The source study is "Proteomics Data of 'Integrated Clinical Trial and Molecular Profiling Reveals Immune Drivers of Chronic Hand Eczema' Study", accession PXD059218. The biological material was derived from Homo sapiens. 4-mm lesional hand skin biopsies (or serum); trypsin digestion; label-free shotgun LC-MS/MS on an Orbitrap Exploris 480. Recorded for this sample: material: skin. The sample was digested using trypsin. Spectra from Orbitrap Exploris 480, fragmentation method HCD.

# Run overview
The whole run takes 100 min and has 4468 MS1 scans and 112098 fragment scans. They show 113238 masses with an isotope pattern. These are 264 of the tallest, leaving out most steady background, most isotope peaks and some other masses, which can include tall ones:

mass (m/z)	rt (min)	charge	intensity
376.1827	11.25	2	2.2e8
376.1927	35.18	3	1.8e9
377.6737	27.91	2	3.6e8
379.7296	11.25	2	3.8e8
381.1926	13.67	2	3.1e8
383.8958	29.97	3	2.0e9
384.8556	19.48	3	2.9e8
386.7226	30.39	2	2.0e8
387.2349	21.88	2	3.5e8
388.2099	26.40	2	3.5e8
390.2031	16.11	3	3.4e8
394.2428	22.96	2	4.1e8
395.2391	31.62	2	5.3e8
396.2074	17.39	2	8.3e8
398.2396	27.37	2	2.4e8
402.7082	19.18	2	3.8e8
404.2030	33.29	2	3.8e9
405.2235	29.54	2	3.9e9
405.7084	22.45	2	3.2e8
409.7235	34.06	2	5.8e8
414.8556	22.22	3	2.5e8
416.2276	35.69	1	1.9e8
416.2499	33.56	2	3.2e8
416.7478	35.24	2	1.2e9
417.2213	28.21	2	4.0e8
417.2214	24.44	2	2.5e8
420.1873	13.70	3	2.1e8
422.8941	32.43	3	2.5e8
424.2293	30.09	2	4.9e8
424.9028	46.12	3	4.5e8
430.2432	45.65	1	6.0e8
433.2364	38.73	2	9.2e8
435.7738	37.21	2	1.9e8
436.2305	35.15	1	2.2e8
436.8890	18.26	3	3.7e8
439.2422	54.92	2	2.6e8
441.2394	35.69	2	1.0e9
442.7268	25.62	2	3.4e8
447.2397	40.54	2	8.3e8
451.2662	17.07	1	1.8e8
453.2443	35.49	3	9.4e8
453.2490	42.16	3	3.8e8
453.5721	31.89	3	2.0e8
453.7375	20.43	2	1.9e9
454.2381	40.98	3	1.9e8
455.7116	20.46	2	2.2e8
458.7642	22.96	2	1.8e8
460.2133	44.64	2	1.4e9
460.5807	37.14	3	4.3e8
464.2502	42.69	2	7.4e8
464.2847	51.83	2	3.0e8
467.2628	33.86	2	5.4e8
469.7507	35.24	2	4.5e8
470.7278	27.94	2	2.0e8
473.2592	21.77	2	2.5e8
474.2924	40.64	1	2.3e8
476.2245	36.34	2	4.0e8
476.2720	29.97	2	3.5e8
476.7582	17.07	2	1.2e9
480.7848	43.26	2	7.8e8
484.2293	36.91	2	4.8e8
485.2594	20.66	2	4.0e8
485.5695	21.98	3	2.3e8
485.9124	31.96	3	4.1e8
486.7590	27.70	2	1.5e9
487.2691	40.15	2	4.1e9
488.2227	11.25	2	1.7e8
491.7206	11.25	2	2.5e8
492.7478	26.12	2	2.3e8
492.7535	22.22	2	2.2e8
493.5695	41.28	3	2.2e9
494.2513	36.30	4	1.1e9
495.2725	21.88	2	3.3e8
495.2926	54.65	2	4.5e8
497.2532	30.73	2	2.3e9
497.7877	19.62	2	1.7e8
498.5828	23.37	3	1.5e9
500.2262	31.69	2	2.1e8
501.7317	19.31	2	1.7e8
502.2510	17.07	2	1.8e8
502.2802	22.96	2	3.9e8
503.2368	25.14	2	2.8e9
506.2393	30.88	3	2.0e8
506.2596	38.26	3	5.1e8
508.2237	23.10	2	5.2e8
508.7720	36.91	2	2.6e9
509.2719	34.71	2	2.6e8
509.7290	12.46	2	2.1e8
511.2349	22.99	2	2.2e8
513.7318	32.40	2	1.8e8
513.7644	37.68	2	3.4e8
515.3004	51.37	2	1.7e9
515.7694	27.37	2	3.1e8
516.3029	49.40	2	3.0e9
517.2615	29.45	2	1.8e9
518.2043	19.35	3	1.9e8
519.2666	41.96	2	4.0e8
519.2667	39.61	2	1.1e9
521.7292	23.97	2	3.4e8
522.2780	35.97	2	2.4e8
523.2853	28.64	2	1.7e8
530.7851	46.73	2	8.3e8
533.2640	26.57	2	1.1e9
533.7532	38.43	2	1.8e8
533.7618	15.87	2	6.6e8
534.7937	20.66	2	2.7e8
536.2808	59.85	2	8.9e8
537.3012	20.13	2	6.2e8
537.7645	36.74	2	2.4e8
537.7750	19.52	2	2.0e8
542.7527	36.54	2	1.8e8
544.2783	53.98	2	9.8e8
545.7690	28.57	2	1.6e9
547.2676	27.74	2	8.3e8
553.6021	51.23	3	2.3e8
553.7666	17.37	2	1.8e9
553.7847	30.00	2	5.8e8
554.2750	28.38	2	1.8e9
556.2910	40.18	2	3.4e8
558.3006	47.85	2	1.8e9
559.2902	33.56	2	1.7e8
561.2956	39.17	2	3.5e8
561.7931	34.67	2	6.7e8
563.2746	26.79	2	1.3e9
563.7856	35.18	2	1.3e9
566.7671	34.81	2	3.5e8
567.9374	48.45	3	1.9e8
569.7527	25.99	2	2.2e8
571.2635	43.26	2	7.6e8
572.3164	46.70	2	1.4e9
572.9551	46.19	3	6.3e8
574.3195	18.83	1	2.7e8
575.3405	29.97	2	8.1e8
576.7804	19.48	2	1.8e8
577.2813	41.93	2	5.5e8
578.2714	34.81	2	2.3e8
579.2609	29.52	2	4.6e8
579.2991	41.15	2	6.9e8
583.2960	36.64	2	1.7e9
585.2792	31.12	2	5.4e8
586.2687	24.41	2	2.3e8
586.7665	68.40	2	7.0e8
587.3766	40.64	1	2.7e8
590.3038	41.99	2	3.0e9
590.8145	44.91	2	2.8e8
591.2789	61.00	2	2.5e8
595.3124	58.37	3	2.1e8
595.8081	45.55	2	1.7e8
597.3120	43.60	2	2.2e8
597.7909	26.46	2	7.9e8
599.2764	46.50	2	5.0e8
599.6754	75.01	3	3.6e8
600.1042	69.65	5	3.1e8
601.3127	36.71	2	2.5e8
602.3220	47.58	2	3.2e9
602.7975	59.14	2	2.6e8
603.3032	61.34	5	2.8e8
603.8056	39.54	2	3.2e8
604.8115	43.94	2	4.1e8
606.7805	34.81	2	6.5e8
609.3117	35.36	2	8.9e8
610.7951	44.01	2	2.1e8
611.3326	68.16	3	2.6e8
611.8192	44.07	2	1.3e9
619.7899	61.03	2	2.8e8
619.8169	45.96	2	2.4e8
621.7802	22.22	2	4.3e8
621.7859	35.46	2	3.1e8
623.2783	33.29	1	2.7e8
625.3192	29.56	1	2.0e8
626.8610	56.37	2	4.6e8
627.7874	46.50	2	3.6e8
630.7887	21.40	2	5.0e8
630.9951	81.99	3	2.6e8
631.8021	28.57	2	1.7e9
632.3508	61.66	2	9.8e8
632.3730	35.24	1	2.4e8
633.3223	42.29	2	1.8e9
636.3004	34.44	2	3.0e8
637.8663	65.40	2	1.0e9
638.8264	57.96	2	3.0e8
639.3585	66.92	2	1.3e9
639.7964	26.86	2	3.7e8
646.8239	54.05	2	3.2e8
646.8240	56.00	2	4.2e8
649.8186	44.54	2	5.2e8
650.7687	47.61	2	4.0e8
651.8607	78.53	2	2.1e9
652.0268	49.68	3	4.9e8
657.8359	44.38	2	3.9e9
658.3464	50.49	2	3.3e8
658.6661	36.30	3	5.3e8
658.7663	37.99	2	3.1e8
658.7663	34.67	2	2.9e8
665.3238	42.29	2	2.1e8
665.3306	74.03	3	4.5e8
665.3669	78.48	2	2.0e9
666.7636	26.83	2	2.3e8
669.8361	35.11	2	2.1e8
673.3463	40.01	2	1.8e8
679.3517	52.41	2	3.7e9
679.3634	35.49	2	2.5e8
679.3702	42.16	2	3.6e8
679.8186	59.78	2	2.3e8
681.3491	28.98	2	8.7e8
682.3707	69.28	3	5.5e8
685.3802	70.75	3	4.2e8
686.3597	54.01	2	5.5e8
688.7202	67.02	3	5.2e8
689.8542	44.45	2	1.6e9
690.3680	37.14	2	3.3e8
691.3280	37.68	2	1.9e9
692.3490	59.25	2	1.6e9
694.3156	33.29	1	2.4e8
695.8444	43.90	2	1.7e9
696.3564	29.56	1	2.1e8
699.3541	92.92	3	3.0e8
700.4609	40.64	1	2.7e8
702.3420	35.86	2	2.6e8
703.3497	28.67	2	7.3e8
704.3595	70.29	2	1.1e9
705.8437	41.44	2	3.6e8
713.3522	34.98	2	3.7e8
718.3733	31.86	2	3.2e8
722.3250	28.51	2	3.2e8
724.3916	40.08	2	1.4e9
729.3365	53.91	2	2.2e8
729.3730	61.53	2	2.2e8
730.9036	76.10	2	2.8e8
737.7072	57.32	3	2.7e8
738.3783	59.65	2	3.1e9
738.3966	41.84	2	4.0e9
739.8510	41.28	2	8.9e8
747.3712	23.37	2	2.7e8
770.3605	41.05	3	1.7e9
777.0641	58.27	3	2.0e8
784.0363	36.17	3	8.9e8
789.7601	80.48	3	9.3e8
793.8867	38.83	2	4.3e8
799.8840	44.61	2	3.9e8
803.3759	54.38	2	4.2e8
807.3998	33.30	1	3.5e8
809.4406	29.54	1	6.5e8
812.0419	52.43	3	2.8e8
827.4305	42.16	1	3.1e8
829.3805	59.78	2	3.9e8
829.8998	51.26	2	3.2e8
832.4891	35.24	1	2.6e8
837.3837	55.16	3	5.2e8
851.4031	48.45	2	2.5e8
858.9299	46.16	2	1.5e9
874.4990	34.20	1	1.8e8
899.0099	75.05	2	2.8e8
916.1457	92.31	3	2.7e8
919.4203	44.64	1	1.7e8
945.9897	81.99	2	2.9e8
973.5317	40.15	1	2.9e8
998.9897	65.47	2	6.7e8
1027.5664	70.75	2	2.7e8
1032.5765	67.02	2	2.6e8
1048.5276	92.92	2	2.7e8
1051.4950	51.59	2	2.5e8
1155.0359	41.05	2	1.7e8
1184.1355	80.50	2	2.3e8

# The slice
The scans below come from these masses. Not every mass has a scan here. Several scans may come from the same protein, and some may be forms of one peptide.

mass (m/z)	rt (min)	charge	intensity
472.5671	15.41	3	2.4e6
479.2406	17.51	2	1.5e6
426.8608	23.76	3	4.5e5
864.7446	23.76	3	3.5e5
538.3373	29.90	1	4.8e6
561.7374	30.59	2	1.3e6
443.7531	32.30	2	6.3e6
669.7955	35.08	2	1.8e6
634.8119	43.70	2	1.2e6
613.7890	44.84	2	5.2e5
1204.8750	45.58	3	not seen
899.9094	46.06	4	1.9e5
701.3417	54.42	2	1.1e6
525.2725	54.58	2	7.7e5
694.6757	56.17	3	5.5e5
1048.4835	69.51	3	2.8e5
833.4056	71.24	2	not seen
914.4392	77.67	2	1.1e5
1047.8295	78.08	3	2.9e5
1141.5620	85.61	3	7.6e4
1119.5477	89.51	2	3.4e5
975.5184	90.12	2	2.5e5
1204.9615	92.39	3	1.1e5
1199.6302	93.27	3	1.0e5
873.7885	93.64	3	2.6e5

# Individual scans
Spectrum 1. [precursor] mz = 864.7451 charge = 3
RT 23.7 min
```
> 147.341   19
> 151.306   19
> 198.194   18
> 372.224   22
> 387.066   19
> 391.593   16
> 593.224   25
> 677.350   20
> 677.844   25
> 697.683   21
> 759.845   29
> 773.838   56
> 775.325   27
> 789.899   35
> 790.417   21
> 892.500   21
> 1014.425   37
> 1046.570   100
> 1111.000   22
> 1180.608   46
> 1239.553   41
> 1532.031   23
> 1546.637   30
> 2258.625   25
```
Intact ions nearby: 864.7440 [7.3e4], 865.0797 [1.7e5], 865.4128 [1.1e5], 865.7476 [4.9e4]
Matched peaks:
- 1046.570: y12
- 773.838: b17(2+)
- 1239.553: b14
- 1014.425: b11
- 789.899: y18(2+)
- 1546.637: b17
- 372.224: y4
- 1111.000: b25(2+)
- 892.500: y10
- 677.350: y15(2+)
Leading candidate: GDRGENGSP[+15.9949]GAPGAP[+15.9949]GHPGPP[+15.9949]GPVGPAGK - 30%
From: Collagen alpha-1(III) chain (COL3A1, P02461), if the peptide is right

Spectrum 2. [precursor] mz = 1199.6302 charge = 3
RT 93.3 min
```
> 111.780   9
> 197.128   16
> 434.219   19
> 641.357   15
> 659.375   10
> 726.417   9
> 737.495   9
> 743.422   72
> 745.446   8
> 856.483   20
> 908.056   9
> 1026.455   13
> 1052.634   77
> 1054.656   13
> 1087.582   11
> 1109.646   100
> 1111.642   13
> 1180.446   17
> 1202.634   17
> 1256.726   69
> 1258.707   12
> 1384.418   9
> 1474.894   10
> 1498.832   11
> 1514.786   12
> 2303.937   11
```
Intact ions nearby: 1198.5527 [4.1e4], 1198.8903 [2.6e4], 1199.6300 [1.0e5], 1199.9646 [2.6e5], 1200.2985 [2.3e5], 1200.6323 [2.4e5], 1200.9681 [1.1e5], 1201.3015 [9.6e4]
Matched peaks:
- 1109.646: y10
- 1052.634: y9
- 743.422: y6
- 1256.726: y11
- 434.219: y3
- 1202.634: b11
- 197.128: int(PV)
- 641.357: b6-18
- 1514.786: b14
- 1498.832: y13
- 659.375: b6
Leading candidate: YIAPTILTDVDPQSPVMQEEIFGPVLPIVC[+57.0215]VR - 90%
From: Aldehyde dehydrogenase, dimeric NADP-preferring (ALDH3A1, P30838)

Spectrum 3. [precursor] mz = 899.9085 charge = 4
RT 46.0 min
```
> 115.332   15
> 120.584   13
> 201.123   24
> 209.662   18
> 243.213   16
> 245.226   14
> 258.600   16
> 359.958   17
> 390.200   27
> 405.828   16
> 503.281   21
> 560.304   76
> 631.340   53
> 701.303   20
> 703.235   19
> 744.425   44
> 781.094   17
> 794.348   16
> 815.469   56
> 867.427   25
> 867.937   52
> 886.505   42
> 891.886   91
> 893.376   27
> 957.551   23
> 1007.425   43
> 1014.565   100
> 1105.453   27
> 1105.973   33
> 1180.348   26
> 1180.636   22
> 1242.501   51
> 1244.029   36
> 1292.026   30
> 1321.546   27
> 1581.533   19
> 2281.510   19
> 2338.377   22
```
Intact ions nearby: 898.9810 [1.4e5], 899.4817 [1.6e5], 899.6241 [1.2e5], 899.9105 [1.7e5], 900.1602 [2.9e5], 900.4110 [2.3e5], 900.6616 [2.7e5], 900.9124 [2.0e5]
Matched peaks:
- 1014.565: y12
- 891.886: b20(2+)
- 560.304: y6
- 815.469: y9
- 631.340: y7
- 1242.501: b27(2+)
- 744.425: y8
- 1007.425: b11
- 886.505: y10
- 1292.026: b28(2+)
- 1105.453: b24(2+)
- 390.200: y4
- 957.551: y11
- 503.281: y5
Leading candidate: GSEGSP[+15.9949]GHPGQP[+15.9949]GPP[+15.9949]GPP[+15.9949]GAP[+15.9949]GPC[+57.0215]C[+57.0215]GGVGAAAIAGIGGEK - 30%
From: Collagen alpha-1(III) chain (COL3A1, P02461), if the peptide is right

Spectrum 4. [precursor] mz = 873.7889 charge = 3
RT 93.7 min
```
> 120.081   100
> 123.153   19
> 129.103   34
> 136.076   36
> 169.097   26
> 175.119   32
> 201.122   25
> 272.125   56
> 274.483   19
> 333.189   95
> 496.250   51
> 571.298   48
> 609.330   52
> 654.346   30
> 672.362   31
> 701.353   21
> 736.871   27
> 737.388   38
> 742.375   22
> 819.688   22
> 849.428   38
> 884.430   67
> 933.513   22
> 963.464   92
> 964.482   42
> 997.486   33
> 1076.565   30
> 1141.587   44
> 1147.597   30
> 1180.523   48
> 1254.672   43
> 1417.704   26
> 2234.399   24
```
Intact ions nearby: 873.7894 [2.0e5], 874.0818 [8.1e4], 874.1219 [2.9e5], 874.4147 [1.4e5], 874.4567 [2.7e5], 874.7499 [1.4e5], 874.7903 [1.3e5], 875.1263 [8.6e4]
Matched peaks:
- 120.081: immonium F
- 333.189: y2
- 963.464: y8
- 571.298: b6
- 1141.587: b12
- 1254.672: b13
- 849.428: y7
- 129.103: y1-18
- 672.362: b7
- 654.346: b7-18
- 1147.597: y10
- 1076.565: y9
- 169.097: int(PA)
Leading candidate: EGTLGLTPAVSDLFAAINASC[+57.0215]VVWK - 90%
From: Protein 4.2 (EPB42, P16452)

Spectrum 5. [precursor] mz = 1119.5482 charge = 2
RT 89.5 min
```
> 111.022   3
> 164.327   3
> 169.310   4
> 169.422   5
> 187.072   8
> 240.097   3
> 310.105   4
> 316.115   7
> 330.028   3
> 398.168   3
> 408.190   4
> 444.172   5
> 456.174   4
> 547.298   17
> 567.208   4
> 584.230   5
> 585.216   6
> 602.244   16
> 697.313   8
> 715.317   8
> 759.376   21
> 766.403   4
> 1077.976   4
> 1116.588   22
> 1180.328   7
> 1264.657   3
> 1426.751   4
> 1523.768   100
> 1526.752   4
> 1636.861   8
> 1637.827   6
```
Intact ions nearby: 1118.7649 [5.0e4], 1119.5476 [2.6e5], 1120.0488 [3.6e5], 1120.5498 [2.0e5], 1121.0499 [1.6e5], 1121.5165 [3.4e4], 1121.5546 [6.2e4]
Matched peaks:
- 1523.768: y12
- 1116.588: y9
- 759.376: y6
- 547.298: y4
- 602.244: b6
- 1636.861: y13
- 187.072: b2
- 715.317: b7
- 697.313: b7-18
- 316.115: b3
- 585.216: b6-17
- 584.230: b6-18
- 444.172: b4
- 408.190: int(PYF)
Leading candidate: GEEQSAIPYFPFIPDQPFR - 90%
From: Galectin-related protein (LGALSL, Q3ZCW2)

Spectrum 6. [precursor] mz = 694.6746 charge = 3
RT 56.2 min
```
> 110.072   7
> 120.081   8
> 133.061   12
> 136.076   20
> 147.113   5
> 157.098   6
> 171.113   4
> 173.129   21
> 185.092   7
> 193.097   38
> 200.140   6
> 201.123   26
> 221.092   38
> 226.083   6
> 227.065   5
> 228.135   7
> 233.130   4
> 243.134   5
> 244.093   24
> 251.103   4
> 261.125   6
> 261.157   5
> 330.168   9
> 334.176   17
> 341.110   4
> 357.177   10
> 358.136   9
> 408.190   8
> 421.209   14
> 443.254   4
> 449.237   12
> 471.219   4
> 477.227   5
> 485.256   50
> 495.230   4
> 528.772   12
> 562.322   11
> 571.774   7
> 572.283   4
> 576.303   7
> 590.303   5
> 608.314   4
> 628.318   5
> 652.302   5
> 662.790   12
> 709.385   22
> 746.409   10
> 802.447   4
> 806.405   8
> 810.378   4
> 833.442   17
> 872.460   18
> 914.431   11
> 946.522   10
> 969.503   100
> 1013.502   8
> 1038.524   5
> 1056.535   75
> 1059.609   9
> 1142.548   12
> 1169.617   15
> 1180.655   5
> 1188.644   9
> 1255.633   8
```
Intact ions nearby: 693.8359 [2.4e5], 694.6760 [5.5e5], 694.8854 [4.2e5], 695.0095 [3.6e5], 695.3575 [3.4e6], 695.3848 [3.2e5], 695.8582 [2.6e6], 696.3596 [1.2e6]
Matched peaks:
- 244.093: b2
- 1142.548: y10
- 914.431: y8
- 357.177: y6(2+)
- 358.136: b3
- 806.405: y14(2+)
- 1255.633: y11
- 1013.502: y9
- 576.303: y5
- 110.072: immonium H
- 571.774: y10(2+)
- 226.083: b2-18
- 227.065: b2-17
- 261.157: y2
- 628.318: y11(2+)
- 477.227: y4
- 147.113: y1
- 471.219: b4
- 810.378: b7-17
- 341.110: b3-17
Leading candidate: DQNLENLIEVNSHVSENK - 99%
From: Sciellin (SCEL, O95171)
Further peaks fit a co-eluting peptide: GYISPYFINTSK [z=2] - b2 221.092, b3 334.176, b4 421.209, y4 449.237, y5 562.322, y6 709.385, y8 969.503, y9 1056.535, y10 1169.617

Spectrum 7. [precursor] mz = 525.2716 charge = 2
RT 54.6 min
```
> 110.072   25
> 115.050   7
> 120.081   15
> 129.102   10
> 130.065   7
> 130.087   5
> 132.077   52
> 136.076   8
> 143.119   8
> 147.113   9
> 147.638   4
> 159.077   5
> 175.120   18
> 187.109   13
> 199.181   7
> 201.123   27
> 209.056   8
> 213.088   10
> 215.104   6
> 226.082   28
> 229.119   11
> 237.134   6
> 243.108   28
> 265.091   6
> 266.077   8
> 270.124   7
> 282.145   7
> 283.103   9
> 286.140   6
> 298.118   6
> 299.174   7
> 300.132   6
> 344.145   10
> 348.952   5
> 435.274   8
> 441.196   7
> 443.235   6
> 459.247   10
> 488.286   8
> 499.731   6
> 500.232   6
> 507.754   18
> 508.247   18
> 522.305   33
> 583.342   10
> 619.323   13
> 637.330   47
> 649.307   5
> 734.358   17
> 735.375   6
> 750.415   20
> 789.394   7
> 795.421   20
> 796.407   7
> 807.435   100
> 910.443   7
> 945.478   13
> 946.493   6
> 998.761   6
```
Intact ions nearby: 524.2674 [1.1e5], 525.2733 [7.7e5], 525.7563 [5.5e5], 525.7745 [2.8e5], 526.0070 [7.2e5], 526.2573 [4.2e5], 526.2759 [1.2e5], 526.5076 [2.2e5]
Matched peaks:
- 807.435: y7
- 637.330: y5
- 522.305: y4
- 243.108: b2
- 226.082: b2-17
- 201.123: int(SL)
- 750.415: y6
- 175.120: y1
- 120.081: immonium F
- 619.323: y5-18
- 229.119: int(LD)
- 459.247: y8-18(2+)
- 283.103: b3-17
- 435.274: y3
- 299.174: int(QGL)
- 286.140: int(GLD)
- 300.132: b3
Leading candidate: NQGLDSLFR - 99%
From: Sciellin (SCEL, O95171)

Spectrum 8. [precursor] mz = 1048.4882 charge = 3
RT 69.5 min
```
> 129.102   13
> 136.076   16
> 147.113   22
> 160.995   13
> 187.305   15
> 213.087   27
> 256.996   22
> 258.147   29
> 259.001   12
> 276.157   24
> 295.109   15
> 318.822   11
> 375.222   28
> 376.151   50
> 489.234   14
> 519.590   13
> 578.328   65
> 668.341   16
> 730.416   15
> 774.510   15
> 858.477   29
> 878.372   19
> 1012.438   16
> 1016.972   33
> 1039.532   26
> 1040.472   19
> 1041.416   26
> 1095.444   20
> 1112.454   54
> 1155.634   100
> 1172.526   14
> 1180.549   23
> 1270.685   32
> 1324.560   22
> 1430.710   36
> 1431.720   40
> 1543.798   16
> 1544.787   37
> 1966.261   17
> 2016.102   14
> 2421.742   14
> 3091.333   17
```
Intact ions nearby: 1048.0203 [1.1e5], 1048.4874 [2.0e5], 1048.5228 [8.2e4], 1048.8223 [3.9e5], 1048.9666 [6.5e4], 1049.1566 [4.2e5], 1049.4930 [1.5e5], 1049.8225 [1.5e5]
Matched peaks:
- 1155.634: y10
- 578.328: y10(2+)
- 1112.454: b10
- 376.151: int(PDY)
- 1431.720: y12+i
- 1430.710: y12
- 1270.685: y11
- 258.147: y2-18
- 858.477: y7
- 375.222: y3
- 213.087: int(PD)
- 1041.416: b9
- 276.157: y2
- 147.113: y1
- 1324.560: b12
- 1095.444: b10-17
- 136.076: immonium Y
- 668.341: int(PSIQNQ)
- 1543.798: y13
- 730.416: y6
- 295.109: b2
- 489.234: int(PDYI)
- 129.102: y1-18
Leading candidate: FM[+15.9949]NSGQTC[+57.0215]VAPDYILC[+57.0215]DPSIQNQIVEK - 90%
From: Aldehyde dehydrogenase, dimeric NADP-preferring (ALDH3A1, P30838)

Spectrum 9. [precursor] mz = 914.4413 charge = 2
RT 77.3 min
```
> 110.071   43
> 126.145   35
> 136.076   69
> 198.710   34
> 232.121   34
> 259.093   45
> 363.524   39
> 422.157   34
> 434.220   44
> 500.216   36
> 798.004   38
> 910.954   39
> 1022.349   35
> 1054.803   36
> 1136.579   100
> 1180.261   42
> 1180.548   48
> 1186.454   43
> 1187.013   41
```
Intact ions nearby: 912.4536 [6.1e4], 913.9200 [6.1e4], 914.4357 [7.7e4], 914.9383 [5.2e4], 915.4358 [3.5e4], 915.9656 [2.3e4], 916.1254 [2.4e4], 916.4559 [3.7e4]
Matched peaks:
- 1136.579: y10
- 136.076: immonium Y
- 259.093: b2
- 434.220: y4
- 422.157: b3
Leading candidate: EEYNGVIEEFLATGEK - 35%
From: Aminopeptidase B (RNPEP, Q9H4A4), if the peptide is right

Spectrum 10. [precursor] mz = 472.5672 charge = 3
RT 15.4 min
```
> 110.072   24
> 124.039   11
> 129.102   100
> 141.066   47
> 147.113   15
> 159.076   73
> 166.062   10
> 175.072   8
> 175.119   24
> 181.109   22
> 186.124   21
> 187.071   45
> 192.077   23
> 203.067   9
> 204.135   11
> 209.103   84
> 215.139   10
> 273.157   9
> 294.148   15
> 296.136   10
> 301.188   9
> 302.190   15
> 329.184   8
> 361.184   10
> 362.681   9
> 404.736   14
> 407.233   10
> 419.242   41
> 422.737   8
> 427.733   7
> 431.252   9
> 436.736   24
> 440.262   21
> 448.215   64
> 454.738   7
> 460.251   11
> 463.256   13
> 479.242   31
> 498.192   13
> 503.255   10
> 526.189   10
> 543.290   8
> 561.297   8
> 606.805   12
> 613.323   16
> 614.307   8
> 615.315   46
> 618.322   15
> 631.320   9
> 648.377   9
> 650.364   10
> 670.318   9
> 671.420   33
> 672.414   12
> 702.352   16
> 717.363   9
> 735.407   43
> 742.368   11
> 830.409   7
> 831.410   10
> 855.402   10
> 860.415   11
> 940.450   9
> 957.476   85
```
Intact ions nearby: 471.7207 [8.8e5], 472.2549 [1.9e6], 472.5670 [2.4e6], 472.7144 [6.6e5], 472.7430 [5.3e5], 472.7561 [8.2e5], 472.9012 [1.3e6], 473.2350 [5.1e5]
Matched peaks:
- 957.476: y10
- 159.076: a2
- 448.215: y4
- 615.315: y13(2+)
- 187.071: b2
- 479.242: y10(2+)
- 175.119: y1
- 618.322: y6
- 606.805: y13-17(2+)
- 860.415: y9
- 361.184: y3
- 855.402: b10
- 940.450: y10-17
- 273.157: int(SGK)
- 561.297: y5
- 543.290: y11(2+)
Leading candidate: GESGKPGANGLSGER - 99%
From: Collagen alpha-1(III) chain (COL3A1, P02461)
Further peaks fit a co-eluting peptide: AHSIQIM[+15.9949]K [z=2] - y1 147.113, b2 209.103, y2 294.148, b3 296.136, y3 407.233, y5 648.377, b6 650.364, y6 735.407

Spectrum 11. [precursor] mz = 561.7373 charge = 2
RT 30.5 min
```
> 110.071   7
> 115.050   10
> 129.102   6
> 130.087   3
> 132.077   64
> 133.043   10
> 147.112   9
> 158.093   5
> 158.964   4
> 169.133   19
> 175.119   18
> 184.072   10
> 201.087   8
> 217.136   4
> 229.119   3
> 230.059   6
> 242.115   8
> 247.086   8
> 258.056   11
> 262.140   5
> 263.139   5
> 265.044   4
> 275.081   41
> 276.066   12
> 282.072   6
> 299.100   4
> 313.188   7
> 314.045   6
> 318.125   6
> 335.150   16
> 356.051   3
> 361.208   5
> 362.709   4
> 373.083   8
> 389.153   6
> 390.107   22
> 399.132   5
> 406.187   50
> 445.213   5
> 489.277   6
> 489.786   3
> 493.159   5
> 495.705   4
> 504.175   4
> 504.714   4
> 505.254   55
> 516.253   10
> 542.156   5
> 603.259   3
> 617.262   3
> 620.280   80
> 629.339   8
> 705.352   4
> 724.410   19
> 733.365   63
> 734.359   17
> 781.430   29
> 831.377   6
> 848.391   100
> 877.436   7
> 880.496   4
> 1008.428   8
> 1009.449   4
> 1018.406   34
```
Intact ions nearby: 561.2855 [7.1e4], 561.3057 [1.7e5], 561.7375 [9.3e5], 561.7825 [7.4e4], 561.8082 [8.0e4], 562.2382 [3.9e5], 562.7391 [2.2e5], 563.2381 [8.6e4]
Matched peaks:
- 848.391: y7
- 620.280: y5
- 733.365: y6
- 505.254: y4
- 406.187: y3
- 275.081: b2
- 390.107: b3
- 175.119: y1
- 335.150: y2
- 276.066: int(C[+57.0215]D)
- 258.056: b2-17
- 133.043: immonium C(cam)
- 373.083: b3-17
- 247.086: a2
- 1008.428: y8
- 318.125: y2-17
- 158.093: y1-17
- 504.175: int(C[+57.0215]DLD)
- 504.714: y8(2+)
- 495.705: y8-18(2+)
- 229.119: int(DL)
- 603.259: y5-17
Leading candidate: NC[+57.0215]DLDVAC[+57.0215]R - 99%
From: Aldehyde dehydrogenase, dimeric NADP-preferring (ALDH3A1, P30838)

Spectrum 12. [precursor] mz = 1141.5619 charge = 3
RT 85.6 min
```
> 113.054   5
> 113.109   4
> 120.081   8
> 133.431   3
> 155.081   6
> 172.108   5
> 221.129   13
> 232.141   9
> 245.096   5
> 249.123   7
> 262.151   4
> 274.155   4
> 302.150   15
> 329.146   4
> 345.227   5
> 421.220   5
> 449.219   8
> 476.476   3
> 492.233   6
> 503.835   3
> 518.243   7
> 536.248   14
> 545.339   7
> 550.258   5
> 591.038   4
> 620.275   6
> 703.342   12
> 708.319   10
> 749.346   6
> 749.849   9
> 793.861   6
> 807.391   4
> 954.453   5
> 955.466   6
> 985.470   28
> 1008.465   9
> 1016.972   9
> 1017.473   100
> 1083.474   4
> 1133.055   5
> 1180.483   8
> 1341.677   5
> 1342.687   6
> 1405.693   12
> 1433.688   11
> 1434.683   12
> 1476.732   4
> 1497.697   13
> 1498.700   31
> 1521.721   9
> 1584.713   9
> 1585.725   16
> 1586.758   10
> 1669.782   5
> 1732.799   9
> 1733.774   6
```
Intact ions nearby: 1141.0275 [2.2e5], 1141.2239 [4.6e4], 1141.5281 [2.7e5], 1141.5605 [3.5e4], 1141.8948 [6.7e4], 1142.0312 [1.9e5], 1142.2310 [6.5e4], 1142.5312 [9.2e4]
Matched peaks:
- 1017.473: y18(2+)
- 985.470: b9-17
- 703.342: y12(2+)
- 1405.693: y12
- 232.141: y2
- 1008.465: y18-18(2+)
- 545.339: y5
- 1342.687: y12-64+i
- 620.275: b5
- 345.227: y3
- 1341.677: y12-64
- 329.146: b3
- 1476.732: y13
Leading candidate: AEQYQPLTASVSLQNSLDAPM[+15.9949]EDC[+57.0215]VISILGR at M+1 - 80% or AEQYQPLTASVSLQNSLDAP[+15.9949]MEDC[+57.0215]VISILGR at M+1 - 10%
The fragments leave the site open.
From: Protein 4.2 (EPB42, P16452)

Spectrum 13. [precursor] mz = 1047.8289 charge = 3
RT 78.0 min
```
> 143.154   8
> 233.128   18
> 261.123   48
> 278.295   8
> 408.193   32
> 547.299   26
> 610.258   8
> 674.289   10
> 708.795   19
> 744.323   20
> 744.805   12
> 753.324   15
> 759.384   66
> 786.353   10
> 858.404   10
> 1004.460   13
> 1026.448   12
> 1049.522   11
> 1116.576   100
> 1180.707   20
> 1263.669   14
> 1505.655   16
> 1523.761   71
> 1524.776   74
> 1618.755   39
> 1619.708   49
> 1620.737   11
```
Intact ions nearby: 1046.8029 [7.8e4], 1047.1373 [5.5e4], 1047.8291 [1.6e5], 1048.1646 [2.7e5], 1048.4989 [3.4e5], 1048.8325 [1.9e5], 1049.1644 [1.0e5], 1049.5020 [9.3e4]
Against scan 5, this peptide measures about 903.38 Da heavier. Recurring here: that scan's y4, y6, y9 and y12. Moved by the same mass: that scan's b6 to 1505.655 (b14 here).
Matched peaks:
- 1116.576: y9
- 1524.776: y12+i
- 1523.761: y12
- 759.384: y6
- 261.123: int(PY)
- 1618.755: b15
- 408.193: int(PYF)
- 547.299: y4
- 744.323: b14-18(2+)
- 708.795: b13-18(2+)
- 233.128: int(PY-28)
- 1505.655: b14
- 753.324: b14(2+)
- 1263.669: y10
- 1004.460: b18-18(2+)
- 744.805: b14-17(2+)
- 858.404: b16(2+)
- 674.289: b12(2+)
- 610.258: b11(2+)
Leading candidate: NSC[+57.0215]ISGERGEEQSAIPYFPFIPDQPFR - 90%
From: Galectin-related protein (LGALSL, Q3ZCW2)

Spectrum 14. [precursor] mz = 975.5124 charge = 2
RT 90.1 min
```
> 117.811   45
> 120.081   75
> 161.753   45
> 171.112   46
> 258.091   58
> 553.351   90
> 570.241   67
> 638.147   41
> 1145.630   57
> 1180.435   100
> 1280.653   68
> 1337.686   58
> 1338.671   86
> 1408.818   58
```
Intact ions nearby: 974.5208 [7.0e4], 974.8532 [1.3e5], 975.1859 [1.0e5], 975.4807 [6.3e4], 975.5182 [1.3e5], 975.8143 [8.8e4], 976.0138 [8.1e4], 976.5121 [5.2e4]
Matched peaks:
- 553.351: y5
- 120.081: immonium F
- 1280.653: y11
- 1337.686: y12
- 171.112: b2
Leading candidate: GITLDLGFSC[+57.0215]FSVPLPAR - 60%
From: Selenocysteine-specific elongation factor (EEFSEC, P57772), if the peptide is right

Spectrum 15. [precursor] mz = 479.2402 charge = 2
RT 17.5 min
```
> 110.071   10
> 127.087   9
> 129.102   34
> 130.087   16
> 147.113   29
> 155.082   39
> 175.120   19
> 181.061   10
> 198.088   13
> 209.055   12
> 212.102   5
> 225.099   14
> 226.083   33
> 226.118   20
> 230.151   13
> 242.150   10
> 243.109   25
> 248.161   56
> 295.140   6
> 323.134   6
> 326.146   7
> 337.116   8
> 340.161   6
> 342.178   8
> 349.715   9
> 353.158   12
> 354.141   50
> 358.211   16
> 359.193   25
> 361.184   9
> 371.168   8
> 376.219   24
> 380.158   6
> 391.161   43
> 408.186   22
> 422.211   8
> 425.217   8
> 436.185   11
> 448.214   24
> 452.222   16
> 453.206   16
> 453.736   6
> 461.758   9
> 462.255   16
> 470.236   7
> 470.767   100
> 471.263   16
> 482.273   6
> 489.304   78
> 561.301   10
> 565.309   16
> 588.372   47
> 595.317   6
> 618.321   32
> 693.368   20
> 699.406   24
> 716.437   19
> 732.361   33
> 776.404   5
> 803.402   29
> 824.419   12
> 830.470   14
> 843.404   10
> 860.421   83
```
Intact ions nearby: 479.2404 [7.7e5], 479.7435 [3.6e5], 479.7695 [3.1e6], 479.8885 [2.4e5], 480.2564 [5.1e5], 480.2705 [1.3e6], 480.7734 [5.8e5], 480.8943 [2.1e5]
Against scan 10, the neutral mass is about 458.21 Da lighter. Recurring here: scan 10's y1, y3, y4, y5, y6 and y9.
Matched peaks:
- 860.421: y9
- 155.082: b2
- 732.361: y7
- 618.321: y6
- 803.402: y8
- 243.109: int(GAN)
- 448.214: y4
- 226.118: b3
- 175.120: y1
- 843.404: y9-17
- 561.301: y5
- 127.087: a2
- 361.184: y3
- 470.236: precursor-18(2+)
- 323.134: b4-17
- 380.158: b5-17
- 340.161: b4
Leading candidate: PGANGLSGER - 99%
From: Collagen alpha-1(III) chain (COL3A1, P02461)

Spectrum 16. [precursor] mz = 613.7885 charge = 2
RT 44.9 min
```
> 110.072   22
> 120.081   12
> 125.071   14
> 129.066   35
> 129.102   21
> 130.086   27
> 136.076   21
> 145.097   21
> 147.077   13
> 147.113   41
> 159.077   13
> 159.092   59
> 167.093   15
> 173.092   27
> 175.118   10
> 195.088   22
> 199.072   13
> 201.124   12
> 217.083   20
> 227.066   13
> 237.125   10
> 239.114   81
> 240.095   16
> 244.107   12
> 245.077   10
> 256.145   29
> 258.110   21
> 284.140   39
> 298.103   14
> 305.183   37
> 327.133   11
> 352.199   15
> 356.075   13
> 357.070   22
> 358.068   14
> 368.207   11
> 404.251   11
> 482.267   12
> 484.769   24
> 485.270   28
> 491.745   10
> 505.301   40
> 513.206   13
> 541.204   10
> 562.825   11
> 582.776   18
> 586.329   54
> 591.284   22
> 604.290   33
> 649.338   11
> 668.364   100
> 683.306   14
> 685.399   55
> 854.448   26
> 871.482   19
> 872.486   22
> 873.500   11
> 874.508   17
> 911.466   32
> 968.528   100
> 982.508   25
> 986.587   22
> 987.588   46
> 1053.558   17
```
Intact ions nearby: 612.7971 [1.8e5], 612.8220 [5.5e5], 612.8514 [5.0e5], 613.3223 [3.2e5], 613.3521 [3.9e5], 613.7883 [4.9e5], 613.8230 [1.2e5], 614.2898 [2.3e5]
Matched peaks:
- 668.364: y6
- 159.092: immonium W
- 147.113: y1
- 505.301: y5
- 305.183: y3
- 911.466: y8
- 130.086: y1-17
- 854.448: y7
- 982.508: y9
- 129.102: y1-18
- 136.076: immonium Y
- 217.083: a2
- 298.103: b3-18
- 227.066: b2-18
- 201.124: y2-17
- 404.251: y4
- 541.204: b5-18
- 245.077: b2
Leading candidate: EDAGWYTVSAK - 99%
From: Palladin (PALLD, Q8WX93)

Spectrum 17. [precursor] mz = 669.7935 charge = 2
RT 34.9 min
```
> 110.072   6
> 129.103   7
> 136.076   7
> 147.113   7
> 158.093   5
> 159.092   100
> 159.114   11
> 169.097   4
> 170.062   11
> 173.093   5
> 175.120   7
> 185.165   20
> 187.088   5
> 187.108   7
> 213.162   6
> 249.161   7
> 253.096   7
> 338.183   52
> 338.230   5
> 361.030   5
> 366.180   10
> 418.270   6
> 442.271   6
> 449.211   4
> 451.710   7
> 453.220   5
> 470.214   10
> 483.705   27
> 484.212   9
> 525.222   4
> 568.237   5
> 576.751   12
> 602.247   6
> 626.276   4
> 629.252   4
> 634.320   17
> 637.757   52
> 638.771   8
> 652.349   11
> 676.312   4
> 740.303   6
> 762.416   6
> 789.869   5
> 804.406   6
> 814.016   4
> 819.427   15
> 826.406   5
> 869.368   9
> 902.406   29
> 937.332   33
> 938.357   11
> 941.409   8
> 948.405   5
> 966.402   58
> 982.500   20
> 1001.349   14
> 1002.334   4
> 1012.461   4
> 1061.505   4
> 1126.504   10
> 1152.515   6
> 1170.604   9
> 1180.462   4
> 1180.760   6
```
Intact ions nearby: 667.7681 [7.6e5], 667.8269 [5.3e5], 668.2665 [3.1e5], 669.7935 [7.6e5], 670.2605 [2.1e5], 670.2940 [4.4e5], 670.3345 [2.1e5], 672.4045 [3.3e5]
Matched peaks:
- 159.092: immonium W
- 966.402: y8
- 902.406: y8-64
- 483.705: y8(2+)
- 576.751: y9(2+)
- 159.114: a2
- 147.113: y1
- 187.108: b2
- 129.103: y1-18
- 451.710: y8-64(2+)
- 740.303: y6
- 948.405: y8-18
- 568.237: y9-17(2+)
- 626.276: y5
- 169.097: b2-18
- 525.222: y4
- 676.312: y6-64
Leading candidate: SVWPENTM[+15.9949]C[+57.0215]AK - 99%
From: Protein 4.2 (EPB42, P16452)

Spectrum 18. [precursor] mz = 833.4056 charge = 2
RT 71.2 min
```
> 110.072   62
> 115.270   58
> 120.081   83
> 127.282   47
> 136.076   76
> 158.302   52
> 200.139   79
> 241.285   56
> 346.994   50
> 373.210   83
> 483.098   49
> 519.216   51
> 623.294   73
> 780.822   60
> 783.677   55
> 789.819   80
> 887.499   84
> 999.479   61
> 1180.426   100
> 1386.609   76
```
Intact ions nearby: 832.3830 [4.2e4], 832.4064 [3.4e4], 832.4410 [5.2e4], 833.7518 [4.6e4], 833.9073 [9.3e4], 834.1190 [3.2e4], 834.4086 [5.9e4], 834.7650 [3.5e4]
Matched peaks: no assignments
Leading candidate: not identified

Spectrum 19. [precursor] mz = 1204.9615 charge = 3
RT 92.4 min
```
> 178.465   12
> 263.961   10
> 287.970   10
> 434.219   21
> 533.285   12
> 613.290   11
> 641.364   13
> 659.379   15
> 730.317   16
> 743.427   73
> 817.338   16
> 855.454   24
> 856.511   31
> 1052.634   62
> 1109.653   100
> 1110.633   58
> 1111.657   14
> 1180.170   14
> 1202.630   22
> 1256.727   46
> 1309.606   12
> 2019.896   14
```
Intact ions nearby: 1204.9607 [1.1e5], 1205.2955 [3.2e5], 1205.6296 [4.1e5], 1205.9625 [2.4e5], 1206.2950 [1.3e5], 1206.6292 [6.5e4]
Relative to scan 2, the neutral mass is about 15.99 Da heavier. The peaks in common include that scan's b6, b11, y3, y6, y9, y10 and y11.
Matched peaks:
- 1109.653: y10
- 743.427: y6
- 1052.634: y9
- 1256.727: y11
- 856.511: y7
- 1202.630: b11
- 434.219: y3
- 659.379: b6
- 641.364: b6-18
- 533.285: y4
Leading candidate: YIAPTILTDVDPQSPVM[+15.9949]QEEIFGPVLPIVC[+57.0215]VR - 90%
From: Aldehyde dehydrogenase, dimeric NADP-preferring (ALDH3A1, P30838)

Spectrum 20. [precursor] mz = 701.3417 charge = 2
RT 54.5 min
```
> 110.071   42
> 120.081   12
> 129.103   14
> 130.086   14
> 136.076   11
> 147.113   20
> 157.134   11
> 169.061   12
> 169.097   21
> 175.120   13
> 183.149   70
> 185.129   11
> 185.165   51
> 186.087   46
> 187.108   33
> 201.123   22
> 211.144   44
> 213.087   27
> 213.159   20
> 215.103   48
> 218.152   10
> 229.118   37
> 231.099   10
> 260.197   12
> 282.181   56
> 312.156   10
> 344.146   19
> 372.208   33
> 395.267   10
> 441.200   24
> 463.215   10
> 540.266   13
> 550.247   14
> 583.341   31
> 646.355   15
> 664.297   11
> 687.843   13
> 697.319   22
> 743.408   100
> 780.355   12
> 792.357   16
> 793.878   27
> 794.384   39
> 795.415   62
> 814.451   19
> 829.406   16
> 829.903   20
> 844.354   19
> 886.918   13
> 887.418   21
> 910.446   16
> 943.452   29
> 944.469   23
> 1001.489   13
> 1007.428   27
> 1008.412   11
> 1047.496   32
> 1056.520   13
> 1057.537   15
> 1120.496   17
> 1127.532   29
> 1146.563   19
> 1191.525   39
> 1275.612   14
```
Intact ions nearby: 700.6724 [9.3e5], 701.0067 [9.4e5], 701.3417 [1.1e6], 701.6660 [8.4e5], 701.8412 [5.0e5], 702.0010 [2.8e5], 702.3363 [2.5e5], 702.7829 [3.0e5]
Matched peaks:
- 183.149: a2
- 282.181: b3
- 211.144: b2
- 1191.525: y10
- 1127.532: y10-64
- 1007.428: y8
- 697.319: y6
- 147.113: y1
- 844.354: y7
- 1120.496: y9
- 129.103: y1-18
- 130.086: y1-17
- 550.247: y5
- 120.081: immonium F
- 780.355: y7-64
- 136.076: immonium Y
- 395.267: b4
- 463.215: y4
Leading candidate: PLALYM[+15.9949]FSSNDK - 99%
From: Aldehyde dehydrogenase, dimeric NADP-preferring (ALDH3A1, P30838)

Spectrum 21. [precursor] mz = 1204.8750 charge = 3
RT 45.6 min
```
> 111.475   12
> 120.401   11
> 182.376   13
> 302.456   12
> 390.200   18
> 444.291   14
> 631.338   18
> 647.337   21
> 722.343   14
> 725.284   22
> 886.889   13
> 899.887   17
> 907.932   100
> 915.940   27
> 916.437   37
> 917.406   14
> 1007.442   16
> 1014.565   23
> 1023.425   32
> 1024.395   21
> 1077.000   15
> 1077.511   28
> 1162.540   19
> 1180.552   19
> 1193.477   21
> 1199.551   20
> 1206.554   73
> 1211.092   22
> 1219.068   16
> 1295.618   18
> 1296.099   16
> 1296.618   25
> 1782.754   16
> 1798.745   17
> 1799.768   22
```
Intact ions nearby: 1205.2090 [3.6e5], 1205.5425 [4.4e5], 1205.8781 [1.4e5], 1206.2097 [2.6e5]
Matched peaks:
- 907.932: y20(2+)
- 1023.425: b11
- 1014.565: y12
- 725.284: b8
- 1193.477: b13
- 390.200: y4
- 1295.618: y29(2+)
- 631.338: y7
- 1798.745: b20
- 899.887: b20(2+)
- 1077.000: y24(2+)
Leading candidate: GSEGSP[+15.9949]GHP[+15.9949]GQP[+15.9949]GPP[+15.9949]GP[+15.9949]PGAP[+15.9949]GPC[+57.0215]C[+57.0215]GGVGAAAIAGIGGEK - 10% or GSEGSP[+15.9949]GHP[+15.9949]GQP[+15.9949]GP[+15.9949]PGPP[+15.9949]GAP[+15.9949]GPC[+57.0215]C[+57.0215]GGVGAAAIAGIGGEK - 10% or GSEGSP[+15.9949]GHP[+15.9949]GQP[+15.9949]GPPGP[+15.9949]P[+15.9949]GAP[+15.9949]GPC[+57.0215]C[+57.0215]GGVGAAAIAGIGGEK - 5% or GSEGSP[+15.9949]GHP[+15.9949]GQP[+15.9949]GP[+15.9949]P[+15.9949]GPPGAP[+15.9949]GPC[+57.0215]C[+57.0215]GGVGAAAIAGIGGEK - 5%
The fragments leave the site open.
From: Collagen alpha-1(III) chain (COL3A1, P02461), if the peptide is right

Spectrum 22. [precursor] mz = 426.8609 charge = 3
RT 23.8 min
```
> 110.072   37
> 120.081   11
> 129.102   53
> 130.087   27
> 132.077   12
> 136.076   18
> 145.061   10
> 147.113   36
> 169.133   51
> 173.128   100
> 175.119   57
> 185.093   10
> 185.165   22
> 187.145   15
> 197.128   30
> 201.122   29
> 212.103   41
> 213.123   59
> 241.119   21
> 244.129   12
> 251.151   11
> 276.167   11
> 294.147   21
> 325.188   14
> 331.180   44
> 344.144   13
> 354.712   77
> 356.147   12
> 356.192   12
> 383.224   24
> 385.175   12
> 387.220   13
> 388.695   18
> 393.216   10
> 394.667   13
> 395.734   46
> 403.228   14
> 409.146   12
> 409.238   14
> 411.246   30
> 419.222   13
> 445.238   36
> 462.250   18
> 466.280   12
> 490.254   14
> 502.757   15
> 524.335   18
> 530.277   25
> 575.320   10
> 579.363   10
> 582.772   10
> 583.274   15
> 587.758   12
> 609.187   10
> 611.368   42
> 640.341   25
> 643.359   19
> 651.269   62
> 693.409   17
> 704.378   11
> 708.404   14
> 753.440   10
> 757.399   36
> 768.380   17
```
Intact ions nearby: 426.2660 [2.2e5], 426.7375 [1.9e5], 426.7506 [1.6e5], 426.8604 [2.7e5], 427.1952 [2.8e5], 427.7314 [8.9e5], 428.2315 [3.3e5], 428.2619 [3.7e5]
Matched peaks:
- 175.119: y1
- 331.180: y5(2+)
- 445.238: y7(2+)
- 388.695: y6(2+)
- 502.757: y8(2+)
- 582.772: y9(2+)
Leading candidate: NC[+57.0215]DLDVAC[+57.0215]RR - 90%
From: Aldehyde dehydrogenase, dimeric NADP-preferring (ALDH3A1, P30838)

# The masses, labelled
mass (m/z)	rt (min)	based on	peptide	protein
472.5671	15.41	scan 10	GESGKPGANGLSGER	COL3A1
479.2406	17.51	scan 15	PGANGLSGER	COL3A1
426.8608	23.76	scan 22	NC[+57.0215]DLDVAC[+57.0215]RR	ALDH3A1
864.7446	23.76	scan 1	GDRGENGSP[+15.9949]GAPGAP[+15.9949]GHPGPP[+15.9949]GPVGPAGK (only a guess)	COL3A1, if the peptide is right
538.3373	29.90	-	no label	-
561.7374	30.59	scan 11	NC[+57.0215]DLDVAC[+57.0215]R	ALDH3A1
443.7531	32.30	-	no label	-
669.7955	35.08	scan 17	SVWPENTM[+15.9949]C[+57.0215]AK	EPB42
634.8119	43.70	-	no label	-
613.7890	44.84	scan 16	EDAGWYTVSAK	PALLD
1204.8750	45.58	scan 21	GSEGSP[+15.9949]GHP[+15.9949]GQP[+15.9949]GPP[+15.9949]GP[+15.9949]PGAP[+15.9949]GPC[+57.0215]C[+57.0215]GGVGAAAIAGIGGEK (only a guess)	COL3A1, if the peptide is right
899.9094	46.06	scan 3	GSEGSP[+15.9949]GHPGQP[+15.9949]GPP[+15.9949]GPP[+15.9949]GAP[+15.9949]GPC[+57.0215]C[+57.0215]GGVGAAAIAGIGGEK (only a guess)	COL3A1, if the peptide is right
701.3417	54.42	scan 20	PLALYM[+15.9949]FSSNDK	ALDH3A1
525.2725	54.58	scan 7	NQGLDSLFR	SCEL
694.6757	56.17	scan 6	DQNLENLIEVNSHVSENK	SCEL
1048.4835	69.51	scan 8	FM[+15.9949]NSGQTC[+57.0215]VAPDYILC[+57.0215]DPSIQNQIVEK	ALDH3A1
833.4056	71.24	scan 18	no label	-
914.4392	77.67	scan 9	EEYNGVIEEFLATGEK (only a guess)	RNPEP, if the peptide is right
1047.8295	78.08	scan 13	NSC[+57.0215]ISGERGEEQSAIPYFPFIPDQPFR	LGALSL
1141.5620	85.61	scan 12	AEQYQPLTASVSLQNSLDAPM[+15.9949]EDC[+57.0215]VISILGR at M+1 (site uncertain)	EPB42
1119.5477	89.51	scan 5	GEEQSAIPYFPFIPDQPFR	LGALSL
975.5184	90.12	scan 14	GITLDLGFSC[+57.0215]FSVPLPAR (uncertain)	EEFSEC, if the peptide is right
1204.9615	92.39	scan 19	YIAPTILTDVDPQSPVM[+15.9949]QEEIFGPVLPIVC[+57.0215]VR	ALDH3A1
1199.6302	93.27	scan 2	YIAPTILTDVDPQSPVMQEEIFGPVLPIVC[+57.0215]VR	ALDH3A1
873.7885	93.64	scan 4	EGTLGLTPAVSDLFAAINASC[+57.0215]VVWK	EPB42

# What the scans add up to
- Scans 2, 8, 11, 19, 20 and 22: 5 peptides of Aldehyde dehydrogenase, dimeric NADP-preferring (ALDH3A1, P30838). These scans cover residues 222-231, 237-263, 315-346 and 361-372 of its 453 residues.
- Scans 4, 12 and 17: 3 peptides of Protein 4.2 (EPB42, P16452). These scans cover residues 373-397, 598-628 and 641-651 of its 691 residues.
- Scans 5 and 13: 2 peptides of Galectin-related protein (LGALSL, Q3ZCW2). These scans cover residues 99-125 of its 172 residues.
- Scans 6 and 7: 2 peptides of Sciellin (SCEL, O95171). These scans cover residues 267-275 and 544-561 of its 688 residues.
- Scans 10 and 15: 2 peptides of Collagen alpha-1(III) chain (COL3A1, P02461). These scans cover residues 978-992 of its 1466 residues. Scans 1, 3 and 21 may belong here too.